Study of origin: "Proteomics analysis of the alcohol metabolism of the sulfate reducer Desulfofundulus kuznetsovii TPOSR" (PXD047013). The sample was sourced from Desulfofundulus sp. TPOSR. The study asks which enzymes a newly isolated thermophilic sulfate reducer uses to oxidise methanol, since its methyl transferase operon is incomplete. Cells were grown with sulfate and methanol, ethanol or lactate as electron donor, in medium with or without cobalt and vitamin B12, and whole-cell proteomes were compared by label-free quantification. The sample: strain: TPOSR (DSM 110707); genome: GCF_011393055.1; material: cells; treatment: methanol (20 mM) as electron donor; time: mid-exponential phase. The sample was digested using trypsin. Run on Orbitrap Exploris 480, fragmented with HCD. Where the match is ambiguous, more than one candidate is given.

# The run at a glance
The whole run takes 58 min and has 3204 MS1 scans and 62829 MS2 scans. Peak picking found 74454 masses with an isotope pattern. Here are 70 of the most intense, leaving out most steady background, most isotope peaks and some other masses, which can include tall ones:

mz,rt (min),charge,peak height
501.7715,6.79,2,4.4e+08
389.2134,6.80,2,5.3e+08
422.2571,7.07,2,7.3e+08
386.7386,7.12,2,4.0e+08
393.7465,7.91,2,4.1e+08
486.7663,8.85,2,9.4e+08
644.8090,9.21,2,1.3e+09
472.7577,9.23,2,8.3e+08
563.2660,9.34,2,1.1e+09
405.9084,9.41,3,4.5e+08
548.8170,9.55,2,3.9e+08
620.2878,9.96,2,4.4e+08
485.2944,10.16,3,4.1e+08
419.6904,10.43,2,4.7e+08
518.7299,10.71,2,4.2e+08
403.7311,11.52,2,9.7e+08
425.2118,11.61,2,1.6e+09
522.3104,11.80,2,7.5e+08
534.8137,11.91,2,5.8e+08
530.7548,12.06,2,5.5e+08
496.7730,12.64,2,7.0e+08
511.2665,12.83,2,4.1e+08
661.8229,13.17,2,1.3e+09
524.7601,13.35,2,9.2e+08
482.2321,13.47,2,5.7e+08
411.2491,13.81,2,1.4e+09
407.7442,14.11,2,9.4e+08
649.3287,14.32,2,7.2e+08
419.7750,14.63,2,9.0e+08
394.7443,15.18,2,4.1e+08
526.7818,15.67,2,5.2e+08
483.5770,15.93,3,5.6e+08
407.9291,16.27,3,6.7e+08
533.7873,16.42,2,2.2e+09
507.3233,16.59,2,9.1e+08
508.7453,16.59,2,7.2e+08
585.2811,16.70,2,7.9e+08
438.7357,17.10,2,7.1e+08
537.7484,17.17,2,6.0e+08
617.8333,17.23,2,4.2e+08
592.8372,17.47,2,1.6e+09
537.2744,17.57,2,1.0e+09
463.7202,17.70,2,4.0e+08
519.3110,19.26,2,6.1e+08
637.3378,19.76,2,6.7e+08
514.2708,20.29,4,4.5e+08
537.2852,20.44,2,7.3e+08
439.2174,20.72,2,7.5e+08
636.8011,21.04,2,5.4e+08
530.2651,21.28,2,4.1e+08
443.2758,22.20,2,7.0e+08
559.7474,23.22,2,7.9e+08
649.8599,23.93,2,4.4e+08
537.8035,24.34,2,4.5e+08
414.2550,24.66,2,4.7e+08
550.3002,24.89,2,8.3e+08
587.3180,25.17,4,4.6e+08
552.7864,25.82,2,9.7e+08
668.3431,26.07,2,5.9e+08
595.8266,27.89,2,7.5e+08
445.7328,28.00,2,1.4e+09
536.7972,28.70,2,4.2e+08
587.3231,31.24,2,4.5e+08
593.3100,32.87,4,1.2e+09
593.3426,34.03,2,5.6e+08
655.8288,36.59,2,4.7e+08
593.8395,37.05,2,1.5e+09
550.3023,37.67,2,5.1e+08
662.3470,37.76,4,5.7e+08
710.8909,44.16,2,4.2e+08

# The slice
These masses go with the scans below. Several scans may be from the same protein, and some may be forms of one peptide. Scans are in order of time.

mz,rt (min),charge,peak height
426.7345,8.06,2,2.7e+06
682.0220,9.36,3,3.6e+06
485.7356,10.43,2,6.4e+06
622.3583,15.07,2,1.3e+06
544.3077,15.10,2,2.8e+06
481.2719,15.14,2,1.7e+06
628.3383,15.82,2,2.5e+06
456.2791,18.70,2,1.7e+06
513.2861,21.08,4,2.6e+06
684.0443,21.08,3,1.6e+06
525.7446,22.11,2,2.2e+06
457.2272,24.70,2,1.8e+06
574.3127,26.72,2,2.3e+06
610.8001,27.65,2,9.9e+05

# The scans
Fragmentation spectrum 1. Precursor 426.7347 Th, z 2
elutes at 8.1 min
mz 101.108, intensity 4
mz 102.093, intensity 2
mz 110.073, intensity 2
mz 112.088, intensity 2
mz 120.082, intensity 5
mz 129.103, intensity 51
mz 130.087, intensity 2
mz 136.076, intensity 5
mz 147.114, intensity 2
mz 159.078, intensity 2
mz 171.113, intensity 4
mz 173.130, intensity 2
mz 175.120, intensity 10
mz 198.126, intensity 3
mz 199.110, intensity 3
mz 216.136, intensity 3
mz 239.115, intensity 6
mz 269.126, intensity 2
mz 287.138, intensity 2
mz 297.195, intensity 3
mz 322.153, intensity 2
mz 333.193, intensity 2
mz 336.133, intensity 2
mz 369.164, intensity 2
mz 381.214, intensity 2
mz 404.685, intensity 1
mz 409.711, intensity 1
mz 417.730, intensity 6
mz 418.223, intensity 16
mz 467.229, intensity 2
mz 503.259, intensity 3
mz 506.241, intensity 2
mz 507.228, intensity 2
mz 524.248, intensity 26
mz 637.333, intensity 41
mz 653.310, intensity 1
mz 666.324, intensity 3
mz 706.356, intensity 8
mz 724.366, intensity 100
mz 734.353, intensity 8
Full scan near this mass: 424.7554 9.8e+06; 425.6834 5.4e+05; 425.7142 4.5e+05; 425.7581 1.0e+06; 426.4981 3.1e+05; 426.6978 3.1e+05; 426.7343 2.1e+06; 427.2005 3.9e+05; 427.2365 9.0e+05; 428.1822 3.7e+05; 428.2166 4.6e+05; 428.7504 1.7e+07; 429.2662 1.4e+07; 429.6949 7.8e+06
Identified fragments:
y1+	175.120
y3+	467.229
y4+	524.248
y5+	637.333
y6+	724.366
b2+	216.136
y2-NH3+	287.138
y4-H2O+	506.241
y4-NH3+	507.228
y6-H2O+	706.356
b2-H2O+	198.126
b2-NH3+	199.110
a1+	101.108
parent-H2O++	417.730
parent-NH3++	418.223
int(LG)	171.113
immonium R-NH3	112.088
immonium Y	136.076
Hits:
- KSLGYER, confident

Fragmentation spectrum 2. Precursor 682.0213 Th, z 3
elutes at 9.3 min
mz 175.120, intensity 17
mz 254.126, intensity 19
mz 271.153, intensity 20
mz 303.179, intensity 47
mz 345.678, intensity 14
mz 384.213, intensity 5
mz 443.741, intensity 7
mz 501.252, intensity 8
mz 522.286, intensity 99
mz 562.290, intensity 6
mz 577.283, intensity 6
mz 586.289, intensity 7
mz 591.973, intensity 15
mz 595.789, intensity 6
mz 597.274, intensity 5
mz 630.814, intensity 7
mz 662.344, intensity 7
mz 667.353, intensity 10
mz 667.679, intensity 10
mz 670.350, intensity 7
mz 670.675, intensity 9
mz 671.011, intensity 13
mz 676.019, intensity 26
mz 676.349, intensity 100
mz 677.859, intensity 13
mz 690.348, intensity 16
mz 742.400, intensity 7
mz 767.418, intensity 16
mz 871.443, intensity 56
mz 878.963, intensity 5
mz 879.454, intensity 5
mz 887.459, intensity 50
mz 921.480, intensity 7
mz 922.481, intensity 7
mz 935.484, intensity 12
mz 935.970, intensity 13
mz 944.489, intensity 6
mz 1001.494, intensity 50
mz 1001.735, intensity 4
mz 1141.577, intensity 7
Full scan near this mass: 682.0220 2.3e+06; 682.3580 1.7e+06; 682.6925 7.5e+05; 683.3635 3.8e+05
Identified fragments:
y1+	175.120
y10++	522.286
y13++	677.859
y17++	887.459
y17+++	591.973
b2+	271.153
b5+	562.290
b6+	690.348
b6++	345.678
b8++	443.741
b9+	1001.494
b9++	501.252
b18++	935.484
y11-NH3+	1141.577
b2-NH3+	254.126
parent-H2O+++	676.019
parent-NH3+++	676.349
Hits:
- NRPGHQPVDSAAPLRN[Deamidated]GTR, likely

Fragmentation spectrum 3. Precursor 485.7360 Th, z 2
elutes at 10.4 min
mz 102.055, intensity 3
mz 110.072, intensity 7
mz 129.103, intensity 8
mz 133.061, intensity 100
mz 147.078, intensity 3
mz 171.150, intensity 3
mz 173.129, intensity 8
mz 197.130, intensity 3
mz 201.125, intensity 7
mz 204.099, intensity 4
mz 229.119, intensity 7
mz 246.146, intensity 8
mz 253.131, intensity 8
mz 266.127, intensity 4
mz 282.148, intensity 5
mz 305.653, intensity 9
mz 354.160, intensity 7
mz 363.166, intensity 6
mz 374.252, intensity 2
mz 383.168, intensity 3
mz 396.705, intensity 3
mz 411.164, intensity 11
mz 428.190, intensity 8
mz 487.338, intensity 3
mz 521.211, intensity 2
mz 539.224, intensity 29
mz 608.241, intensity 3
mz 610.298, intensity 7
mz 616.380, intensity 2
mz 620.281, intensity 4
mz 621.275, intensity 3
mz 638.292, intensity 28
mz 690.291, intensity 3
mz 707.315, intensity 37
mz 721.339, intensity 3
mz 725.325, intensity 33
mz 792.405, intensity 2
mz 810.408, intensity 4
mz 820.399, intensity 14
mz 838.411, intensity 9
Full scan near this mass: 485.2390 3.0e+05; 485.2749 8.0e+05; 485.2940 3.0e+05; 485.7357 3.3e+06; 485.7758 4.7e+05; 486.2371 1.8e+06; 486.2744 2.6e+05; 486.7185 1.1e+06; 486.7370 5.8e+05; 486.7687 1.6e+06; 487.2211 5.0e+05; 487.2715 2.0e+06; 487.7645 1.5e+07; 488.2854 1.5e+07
Identified fragments:
y1+	133.061
y2+	246.146
b4+	411.164
b5+	539.224
b6+	638.292
b7+	725.325
b7++	363.166
b8+	838.411
y2-NH3+	229.119
b5-H2O+	521.211
b6-H2O+	620.281
b7-H2O+	707.315
b7-H2O++	354.160
b8-H2O+	820.399
a4+	383.168
a6+	610.298
int(SL-CO)	173.129
int(SL)	201.125
int(HQ)	266.127
immonium E	102.055
immonium H	110.072
Hits:
- SGEHQVSLN, confident

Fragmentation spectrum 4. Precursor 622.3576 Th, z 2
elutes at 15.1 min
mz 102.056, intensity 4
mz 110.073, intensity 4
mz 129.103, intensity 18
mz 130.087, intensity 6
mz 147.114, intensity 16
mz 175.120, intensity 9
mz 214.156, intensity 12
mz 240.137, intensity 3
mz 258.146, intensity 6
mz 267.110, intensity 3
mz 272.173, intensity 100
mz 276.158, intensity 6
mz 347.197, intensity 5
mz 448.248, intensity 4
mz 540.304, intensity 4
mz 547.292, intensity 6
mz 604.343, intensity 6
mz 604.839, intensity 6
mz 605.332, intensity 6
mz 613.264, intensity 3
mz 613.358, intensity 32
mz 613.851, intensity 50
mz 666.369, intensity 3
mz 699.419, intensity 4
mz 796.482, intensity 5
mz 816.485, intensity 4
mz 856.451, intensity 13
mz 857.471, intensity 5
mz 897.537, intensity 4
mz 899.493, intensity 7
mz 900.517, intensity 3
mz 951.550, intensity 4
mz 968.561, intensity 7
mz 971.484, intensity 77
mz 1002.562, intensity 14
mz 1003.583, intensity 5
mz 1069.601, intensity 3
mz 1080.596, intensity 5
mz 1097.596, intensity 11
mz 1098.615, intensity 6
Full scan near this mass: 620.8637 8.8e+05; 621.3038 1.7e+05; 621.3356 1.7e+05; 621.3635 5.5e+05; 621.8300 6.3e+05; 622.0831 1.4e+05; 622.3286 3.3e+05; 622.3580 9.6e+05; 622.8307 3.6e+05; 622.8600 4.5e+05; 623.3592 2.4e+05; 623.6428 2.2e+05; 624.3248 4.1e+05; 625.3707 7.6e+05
Identified fragments:
y1+	147.114
y2+	276.158
y3+	347.197
y4+	448.248
y7+	816.485
y9+	1002.562
b7+	796.482
b8+	897.537
b9+	968.561
b10+	1097.596
y1-H2O+	129.103
y1-NH3+	130.087
y2-H2O+	258.146
y10-NH3+	1098.615
b6-NH3+	666.369
b9-NH3+	951.550
b10-NH3+	1080.596
b10-H2O++	540.304
a2+	214.156
parent-H2O++	613.358
parent-NH3++	613.851
immonium E	102.056
Hits:
- QIADRVLTAEK, confident

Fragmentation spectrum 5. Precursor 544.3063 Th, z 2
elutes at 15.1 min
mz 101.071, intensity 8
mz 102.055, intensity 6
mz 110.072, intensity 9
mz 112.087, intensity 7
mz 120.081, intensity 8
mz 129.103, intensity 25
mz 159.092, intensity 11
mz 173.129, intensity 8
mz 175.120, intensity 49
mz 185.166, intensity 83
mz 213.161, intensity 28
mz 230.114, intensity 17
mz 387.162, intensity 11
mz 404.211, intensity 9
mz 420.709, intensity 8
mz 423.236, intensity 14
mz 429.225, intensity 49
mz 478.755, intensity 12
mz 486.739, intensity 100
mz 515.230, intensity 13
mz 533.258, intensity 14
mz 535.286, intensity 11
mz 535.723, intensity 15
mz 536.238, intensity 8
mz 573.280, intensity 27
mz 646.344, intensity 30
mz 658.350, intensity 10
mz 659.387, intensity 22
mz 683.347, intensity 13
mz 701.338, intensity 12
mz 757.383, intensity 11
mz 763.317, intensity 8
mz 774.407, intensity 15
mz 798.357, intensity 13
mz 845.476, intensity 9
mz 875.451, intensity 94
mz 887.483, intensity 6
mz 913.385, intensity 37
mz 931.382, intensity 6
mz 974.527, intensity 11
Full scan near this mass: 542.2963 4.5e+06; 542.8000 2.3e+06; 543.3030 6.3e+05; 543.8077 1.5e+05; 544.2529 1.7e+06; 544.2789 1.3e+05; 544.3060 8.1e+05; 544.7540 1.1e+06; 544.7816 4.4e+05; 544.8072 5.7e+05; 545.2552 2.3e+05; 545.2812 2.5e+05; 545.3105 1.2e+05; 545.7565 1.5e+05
Identified fragments:
y3+	404.211
y4+	533.258
y5+	646.344
y6+	774.407
y7+	875.451
y8+	974.527
b2+	213.161
y1-H2O+	129.103
y6-NH3+	757.383
y7-H2O++	429.225
y8-H2O++	478.755
a2+	185.166
int(TQ)	230.114
immonium Q	101.071
immonium E	102.055
Hits:
- LVTQLEEQK, confident

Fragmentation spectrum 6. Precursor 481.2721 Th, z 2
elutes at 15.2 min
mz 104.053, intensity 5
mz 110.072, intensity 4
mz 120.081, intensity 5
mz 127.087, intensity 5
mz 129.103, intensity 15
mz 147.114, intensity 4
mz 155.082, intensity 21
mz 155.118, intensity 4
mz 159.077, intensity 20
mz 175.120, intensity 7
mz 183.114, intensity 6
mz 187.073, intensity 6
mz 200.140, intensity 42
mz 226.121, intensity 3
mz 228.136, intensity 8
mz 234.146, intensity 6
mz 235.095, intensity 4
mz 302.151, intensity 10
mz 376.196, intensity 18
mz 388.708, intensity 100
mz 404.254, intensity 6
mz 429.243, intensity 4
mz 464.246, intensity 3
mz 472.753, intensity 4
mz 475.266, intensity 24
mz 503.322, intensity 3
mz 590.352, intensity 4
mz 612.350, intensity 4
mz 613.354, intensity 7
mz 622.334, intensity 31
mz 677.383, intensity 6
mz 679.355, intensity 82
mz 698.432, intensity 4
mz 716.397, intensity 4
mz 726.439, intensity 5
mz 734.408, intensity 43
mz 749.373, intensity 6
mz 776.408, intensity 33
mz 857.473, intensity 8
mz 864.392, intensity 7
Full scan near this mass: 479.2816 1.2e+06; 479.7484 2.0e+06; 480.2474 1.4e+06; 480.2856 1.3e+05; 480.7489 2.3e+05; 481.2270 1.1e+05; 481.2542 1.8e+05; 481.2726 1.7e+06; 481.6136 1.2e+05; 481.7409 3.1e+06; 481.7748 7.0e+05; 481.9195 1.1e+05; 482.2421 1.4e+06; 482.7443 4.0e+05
Identified fragments:
y1+	147.114
y2+	234.146
y4+	404.254
y5+	503.322
y6+	590.352
y7+	677.383
y8+	734.408
b2+	228.136
y1-H2O+	129.103
y8-H2O+	716.397
a2+	200.140
parent-NH3++	472.753
Hits:
- NLGSSVGISK, confident

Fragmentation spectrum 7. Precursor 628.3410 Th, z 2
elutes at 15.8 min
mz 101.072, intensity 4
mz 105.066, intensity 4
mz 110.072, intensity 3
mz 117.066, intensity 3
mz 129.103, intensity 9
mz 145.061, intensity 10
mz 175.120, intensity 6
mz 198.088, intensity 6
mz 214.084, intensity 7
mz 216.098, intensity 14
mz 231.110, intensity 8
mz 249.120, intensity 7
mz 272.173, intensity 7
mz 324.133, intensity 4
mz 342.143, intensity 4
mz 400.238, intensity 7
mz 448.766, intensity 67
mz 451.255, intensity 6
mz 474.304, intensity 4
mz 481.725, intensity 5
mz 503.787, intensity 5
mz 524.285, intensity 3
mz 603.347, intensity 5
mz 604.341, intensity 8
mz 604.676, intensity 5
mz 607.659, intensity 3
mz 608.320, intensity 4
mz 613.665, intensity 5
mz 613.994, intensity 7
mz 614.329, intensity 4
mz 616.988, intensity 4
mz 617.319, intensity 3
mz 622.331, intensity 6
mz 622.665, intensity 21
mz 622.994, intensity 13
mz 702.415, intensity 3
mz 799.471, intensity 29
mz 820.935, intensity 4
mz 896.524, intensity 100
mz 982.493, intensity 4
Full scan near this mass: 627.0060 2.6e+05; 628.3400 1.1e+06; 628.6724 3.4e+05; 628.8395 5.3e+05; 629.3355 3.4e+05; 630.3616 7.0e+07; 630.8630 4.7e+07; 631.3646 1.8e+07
Identified fragments:
y1+	175.120
y4+	474.304
y5+	603.347
y6+	702.415
y7+	799.471
y7++	400.238
y8+	896.524
y8++	448.766
b2+	145.061
b10+	982.493
y9-H2O++	503.787
b3-H2O+	214.084
b4-H2O+	342.143
a2+	117.066
int(SQ-H2O)	198.088
int(SQ)	216.098
immonium Q	101.072
Hits:
- GSSQPPVETVVR, confident

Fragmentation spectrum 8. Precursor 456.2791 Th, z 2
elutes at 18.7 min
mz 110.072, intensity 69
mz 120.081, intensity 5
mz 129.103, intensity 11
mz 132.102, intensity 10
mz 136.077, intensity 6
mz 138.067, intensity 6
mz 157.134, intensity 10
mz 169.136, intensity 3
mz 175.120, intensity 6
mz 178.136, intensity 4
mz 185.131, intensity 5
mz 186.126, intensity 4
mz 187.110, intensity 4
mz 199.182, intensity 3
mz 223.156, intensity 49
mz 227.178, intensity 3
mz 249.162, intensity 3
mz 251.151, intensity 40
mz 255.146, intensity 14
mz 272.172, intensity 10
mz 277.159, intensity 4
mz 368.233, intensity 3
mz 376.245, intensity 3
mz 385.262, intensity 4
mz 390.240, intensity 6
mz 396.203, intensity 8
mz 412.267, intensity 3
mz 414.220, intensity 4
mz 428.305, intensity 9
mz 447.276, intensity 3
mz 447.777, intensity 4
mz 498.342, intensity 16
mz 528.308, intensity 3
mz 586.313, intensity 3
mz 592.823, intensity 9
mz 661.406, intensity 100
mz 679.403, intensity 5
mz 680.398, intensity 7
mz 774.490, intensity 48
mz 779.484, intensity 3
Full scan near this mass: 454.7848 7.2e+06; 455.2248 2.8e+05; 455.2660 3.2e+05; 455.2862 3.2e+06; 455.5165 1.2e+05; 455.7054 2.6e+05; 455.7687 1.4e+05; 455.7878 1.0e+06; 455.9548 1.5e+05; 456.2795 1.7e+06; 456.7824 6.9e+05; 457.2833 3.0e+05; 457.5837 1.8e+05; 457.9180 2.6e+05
Identified fragments:
y1+	175.120
y2+	272.172
y3+	385.262
y4+	498.342
y5+	661.406
y6+	774.490
b2+	251.151
b3+	414.220
y2-NH3+	255.146
y3-NH3+	368.233
b3-H2O+	396.203
a2+	223.156
parent-H2O++	447.276
int(II-CO)	199.182
int(II)	227.178
int(LYI)	390.240
immonium H	110.072
immonium Y	136.077
Hits:
- HLYIIPR, confident

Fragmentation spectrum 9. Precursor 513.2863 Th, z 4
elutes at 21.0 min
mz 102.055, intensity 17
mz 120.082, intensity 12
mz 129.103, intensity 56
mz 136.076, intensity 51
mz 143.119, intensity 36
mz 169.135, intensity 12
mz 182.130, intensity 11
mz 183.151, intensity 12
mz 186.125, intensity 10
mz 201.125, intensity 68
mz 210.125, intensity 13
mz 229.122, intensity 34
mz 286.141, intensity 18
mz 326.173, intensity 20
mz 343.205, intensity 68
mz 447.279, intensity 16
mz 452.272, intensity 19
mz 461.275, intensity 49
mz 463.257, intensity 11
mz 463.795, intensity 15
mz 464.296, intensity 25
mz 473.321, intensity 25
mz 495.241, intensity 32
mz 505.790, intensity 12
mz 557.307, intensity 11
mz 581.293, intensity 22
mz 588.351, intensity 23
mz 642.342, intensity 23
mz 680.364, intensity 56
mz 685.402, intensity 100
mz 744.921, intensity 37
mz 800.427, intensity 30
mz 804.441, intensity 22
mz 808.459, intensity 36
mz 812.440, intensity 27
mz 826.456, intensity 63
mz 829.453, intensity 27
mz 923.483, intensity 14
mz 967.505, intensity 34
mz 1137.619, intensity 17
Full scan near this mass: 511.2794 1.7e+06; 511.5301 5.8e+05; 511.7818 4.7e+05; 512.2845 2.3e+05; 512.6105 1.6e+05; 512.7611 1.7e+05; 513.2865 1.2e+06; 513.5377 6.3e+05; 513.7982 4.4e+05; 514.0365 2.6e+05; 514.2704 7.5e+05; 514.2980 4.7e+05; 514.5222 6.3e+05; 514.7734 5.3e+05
Identified fragments:
y4+	473.321
y5+	588.351
y6+	685.402
y6++	343.205
y7+	800.427
y9++	505.790
y14++	744.921
y15++	826.456
b2+	229.122
b3+	286.141
b11+	1137.619
y1-H2O+	129.103
y18-NH3++	967.505
a2+	201.125
int(PID)	326.173
immonium E	102.055
immonium Y	136.076
Hits:
- VEGLYGRPPAPIDPDVARK, confident

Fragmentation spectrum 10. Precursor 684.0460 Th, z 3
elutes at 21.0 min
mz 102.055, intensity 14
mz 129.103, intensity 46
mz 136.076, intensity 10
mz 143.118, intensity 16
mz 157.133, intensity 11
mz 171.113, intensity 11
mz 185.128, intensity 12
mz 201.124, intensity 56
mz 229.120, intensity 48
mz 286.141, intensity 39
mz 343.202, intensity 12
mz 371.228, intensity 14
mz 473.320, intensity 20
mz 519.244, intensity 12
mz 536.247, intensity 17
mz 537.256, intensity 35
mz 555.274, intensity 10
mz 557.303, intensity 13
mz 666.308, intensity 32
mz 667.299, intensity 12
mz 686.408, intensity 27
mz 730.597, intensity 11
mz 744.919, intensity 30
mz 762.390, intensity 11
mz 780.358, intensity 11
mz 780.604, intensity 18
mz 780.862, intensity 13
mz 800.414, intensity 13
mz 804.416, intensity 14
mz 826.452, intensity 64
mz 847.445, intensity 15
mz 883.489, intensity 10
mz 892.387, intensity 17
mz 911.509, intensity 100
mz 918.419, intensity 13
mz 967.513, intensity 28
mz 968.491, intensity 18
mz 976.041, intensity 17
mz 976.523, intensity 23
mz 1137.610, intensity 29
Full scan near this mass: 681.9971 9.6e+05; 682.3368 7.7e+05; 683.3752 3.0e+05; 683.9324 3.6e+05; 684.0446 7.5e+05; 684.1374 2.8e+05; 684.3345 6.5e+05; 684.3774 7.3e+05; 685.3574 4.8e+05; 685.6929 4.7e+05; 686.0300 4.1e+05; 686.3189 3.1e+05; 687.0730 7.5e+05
Same neutral mass as scan 9, in a different charge state and at about the same time. The peaks in common include scan 9's b2+, b3+, b11+, y4+, y6++, y7+, y14++ and y15++.
Identified fragments:
y4+	473.320
y6++	343.202
y7+	800.414
y14++	744.919
y15++	826.452
y17++	911.509
y18++	976.041
b2+	229.120
b3+	286.141
b11+	1137.610
y1-H2O+	129.103
y18-NH3++	967.513
a2+	201.124
int(GL-CO)	143.118
int(GL)	171.113
immonium E	102.055
immonium Y	136.076
Hits:
- VEGLYGRPPAPIDPDVARK, confident

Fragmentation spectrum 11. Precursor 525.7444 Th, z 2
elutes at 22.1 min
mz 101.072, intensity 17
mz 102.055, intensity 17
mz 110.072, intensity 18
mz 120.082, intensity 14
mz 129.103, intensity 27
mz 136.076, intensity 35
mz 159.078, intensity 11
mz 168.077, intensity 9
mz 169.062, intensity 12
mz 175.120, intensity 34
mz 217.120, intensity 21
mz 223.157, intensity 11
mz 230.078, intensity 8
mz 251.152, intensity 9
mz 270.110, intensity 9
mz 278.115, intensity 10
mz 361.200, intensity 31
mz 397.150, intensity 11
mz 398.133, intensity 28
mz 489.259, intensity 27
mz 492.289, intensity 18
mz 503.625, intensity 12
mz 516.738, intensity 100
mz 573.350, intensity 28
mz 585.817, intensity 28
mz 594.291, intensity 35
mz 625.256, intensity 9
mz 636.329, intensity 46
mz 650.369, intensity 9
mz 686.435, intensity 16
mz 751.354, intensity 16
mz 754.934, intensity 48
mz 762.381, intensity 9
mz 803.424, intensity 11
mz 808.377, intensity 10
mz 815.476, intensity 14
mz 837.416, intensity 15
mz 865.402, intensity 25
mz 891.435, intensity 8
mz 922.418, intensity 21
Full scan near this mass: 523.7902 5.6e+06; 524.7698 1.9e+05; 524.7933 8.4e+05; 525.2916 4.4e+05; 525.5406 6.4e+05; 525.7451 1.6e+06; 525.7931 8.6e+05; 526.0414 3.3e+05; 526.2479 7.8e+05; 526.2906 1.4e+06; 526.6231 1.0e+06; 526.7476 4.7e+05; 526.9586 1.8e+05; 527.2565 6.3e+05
Identified fragments:
y1+	175.120
y2+	361.200
y3+	489.259
y4+	636.329
y5+	751.354
y6+	808.377
y7+	865.402
y8+	922.418
b2-H2O+	168.077
b2-NH3+	169.062
b5-H2O+	397.150
b5-NH3+	398.133
a1+	101.072
parent-H2O++	516.738
int(GGD)	230.078
immonium F	120.082
Hits:
- QGGGDFQWR, confident

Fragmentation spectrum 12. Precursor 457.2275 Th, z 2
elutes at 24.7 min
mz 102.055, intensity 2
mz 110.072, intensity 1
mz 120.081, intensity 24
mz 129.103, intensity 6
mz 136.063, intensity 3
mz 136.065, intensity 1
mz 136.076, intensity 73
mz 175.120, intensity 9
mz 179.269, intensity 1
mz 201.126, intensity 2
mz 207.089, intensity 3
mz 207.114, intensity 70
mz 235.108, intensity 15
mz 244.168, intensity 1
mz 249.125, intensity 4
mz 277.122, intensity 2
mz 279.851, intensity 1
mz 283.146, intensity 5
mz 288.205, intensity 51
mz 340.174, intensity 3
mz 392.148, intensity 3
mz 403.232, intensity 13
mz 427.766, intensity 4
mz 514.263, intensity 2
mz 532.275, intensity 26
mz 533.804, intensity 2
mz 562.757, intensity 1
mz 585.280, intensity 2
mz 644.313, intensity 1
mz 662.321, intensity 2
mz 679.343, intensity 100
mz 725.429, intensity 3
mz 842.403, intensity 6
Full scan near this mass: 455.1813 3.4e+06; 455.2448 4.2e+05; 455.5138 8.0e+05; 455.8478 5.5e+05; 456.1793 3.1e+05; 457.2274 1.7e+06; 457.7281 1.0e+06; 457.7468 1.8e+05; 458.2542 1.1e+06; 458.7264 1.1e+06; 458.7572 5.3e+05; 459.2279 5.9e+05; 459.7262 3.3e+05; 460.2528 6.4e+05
Identified fragments:
y1+	175.120
y2+	288.205
y3+	403.232
y4+	532.275
y5+	679.343
y5++	340.174
y6+	842.403
b2+	235.108
y4-H2O+	514.263
y5-NH3+	662.321
a2+	207.114
int(FED)	392.148
immonium E	102.055
immonium F	120.081
immonium Y	136.076
Hits:
- AYFEDLR, confident

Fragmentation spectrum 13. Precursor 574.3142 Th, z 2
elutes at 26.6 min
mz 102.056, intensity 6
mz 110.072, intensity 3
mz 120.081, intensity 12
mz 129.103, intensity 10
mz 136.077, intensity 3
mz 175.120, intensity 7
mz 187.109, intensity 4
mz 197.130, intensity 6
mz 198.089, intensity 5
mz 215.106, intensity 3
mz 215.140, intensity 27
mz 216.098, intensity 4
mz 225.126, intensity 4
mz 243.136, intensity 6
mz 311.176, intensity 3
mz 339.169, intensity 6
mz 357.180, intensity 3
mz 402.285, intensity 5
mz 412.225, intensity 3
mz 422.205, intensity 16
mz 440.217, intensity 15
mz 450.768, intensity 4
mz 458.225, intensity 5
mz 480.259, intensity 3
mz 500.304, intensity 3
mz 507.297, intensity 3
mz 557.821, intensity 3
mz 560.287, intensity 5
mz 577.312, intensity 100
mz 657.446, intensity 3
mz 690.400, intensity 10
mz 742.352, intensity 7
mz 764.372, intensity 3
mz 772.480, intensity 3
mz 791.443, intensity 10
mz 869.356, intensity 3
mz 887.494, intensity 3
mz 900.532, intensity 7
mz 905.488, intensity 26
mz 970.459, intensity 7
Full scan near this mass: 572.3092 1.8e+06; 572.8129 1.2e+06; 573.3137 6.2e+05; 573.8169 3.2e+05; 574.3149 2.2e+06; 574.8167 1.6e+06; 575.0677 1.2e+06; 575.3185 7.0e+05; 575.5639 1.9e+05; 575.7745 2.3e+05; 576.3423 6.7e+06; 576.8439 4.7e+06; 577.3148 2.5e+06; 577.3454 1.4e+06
Identified fragments:
y1+	175.120
y4+	480.259
y5+	577.312
y6+	690.400
y7+	791.443
y8+	905.488
b2+	243.136
b3+	357.180
b4+	458.225
y5-NH3+	560.287
b2-H2O+	225.126
b3-H2O+	339.169
b4-H2O+	440.217
a1+	102.056
a2+	215.140
int(NT-H2O)	198.089
int(NT)	216.098
immonium F	120.081
Hits:
- EINTIPGFTR, confident

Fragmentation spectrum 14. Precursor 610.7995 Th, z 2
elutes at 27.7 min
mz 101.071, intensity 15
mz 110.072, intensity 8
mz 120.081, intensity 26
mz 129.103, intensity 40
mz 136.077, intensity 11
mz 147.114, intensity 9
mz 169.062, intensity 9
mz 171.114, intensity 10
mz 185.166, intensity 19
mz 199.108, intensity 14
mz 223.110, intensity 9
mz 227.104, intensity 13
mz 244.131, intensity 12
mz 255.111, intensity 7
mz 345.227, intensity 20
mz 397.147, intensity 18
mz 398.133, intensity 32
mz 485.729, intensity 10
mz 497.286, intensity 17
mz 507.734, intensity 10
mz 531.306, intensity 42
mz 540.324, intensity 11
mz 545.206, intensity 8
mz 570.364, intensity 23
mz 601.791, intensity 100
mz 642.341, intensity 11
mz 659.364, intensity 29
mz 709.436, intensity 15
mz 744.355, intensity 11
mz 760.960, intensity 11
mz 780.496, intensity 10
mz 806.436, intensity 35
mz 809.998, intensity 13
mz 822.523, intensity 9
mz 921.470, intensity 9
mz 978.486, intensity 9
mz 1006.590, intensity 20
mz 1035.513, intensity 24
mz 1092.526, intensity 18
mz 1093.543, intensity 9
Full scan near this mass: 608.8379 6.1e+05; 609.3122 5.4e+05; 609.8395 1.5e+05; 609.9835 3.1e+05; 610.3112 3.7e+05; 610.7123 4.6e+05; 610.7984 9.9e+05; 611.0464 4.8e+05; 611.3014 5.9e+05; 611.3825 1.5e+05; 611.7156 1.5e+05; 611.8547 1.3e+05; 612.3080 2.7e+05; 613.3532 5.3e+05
Against scan 11, the neutral mass is about 170.11 Da heavier. Moved by the same mass: that scan's y1+ to 345.227 (y3+ here), y2+ to 531.306 (y4+ here), y3+ to 659.364 (y5+ here), y4+ to 806.436 (y6+ here), y5+ to 921.470 (y7+ here).
Identified fragments:
y3+	345.227
y4+	531.306
y5+	659.364
y6+	806.436
y7+	921.470
y8+	978.486
y9+	1035.513
y10+	1092.526
y2-H2O+	171.114
y5-NH3+	642.341
b2-NH3+	169.062
b5-H2O+	397.147
b5-NH3+	398.133
b6-NH3+	545.206
b9-H2O++	507.734
a1+	101.071
parent-H2O++	601.791
immonium F	120.081
Hits:
- QGGGDFQWRVA, confident

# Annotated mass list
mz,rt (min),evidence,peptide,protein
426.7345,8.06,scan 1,KSLGYER,"Oxaloacetate decarboxylase, alpha subunit (A0A1M6GL86)"
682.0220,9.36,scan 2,NRPGHQPVDSAAPLRN[Deamidated]GTR (uncertain),"Oxaloacetate decarboxylase, alpha subunit (A0A1M6GL86), if the peptide is right"
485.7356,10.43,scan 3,SGEHQVSLN,ddl
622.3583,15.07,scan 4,QIADRVLTAEK,Acyl-CoA dehydrogenase (A0A1M6GSH8)
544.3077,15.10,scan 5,LVTQLEEQK,"Oxaloacetate decarboxylase, alpha subunit (A0A1M6GL86)"
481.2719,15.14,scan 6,NLGSSVGISK,ddl
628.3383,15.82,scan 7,GSSQPPVETVVR,"Oxaloacetate decarboxylase, alpha subunit (A0A1M6GL86)"
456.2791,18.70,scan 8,HLYIIPR,Uncharacterized protein (A0A1M6I0Q8)
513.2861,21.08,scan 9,VEGLYGRPPAPIDPDVARK,"Oxaloacetate decarboxylase, alpha subunit (A0A1M6GL86)"
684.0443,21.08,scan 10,VEGLYGRPPAPIDPDVARK,"Oxaloacetate decarboxylase, alpha subunit (A0A1M6GL86)"
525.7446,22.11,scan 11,QGGGDFQWR,Uncharacterized protein (A0A1M6I0Q8)
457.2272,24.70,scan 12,AYFEDLR,"Oxaloacetate decarboxylase, alpha subunit (A0A1M6GL86)"
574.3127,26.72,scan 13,EINTIPGFTR,ddl
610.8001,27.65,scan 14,QGGGDFQWRVA,Uncharacterized protein (A0A1M6I0Q8)

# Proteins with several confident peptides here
- Scans 1, 5, 7, 9, 10 and 12: 5 peptides of Oxaloacetate decarboxylase, alpha subunit (SAMN02745219_01775, A0A1M6GL86, Desulfofundulus thermosubterraneus). These scans cover residues 235-246, 267-280, 303-311 and 368-386 of its 623 residues. Scan 2 may belong here too.
- Scans 3, 6 and 13: 3 peptides of D-alanine--D-alanine ligase (ddl, A0A1M6G5H6, Desulfofundulus thermosubterraneus). These scans cover residues 14-22, 189-198 and 316-325 of its 372 residues.
- Scans 8, 11 and 14: 3 peptides of Uncharacterized protein (SAMN02745219_02172, A0A1M6I0Q8, Desulfofundulus thermosubterraneus). These scans cover residues 64-74 and 126-132 of its 154 residues.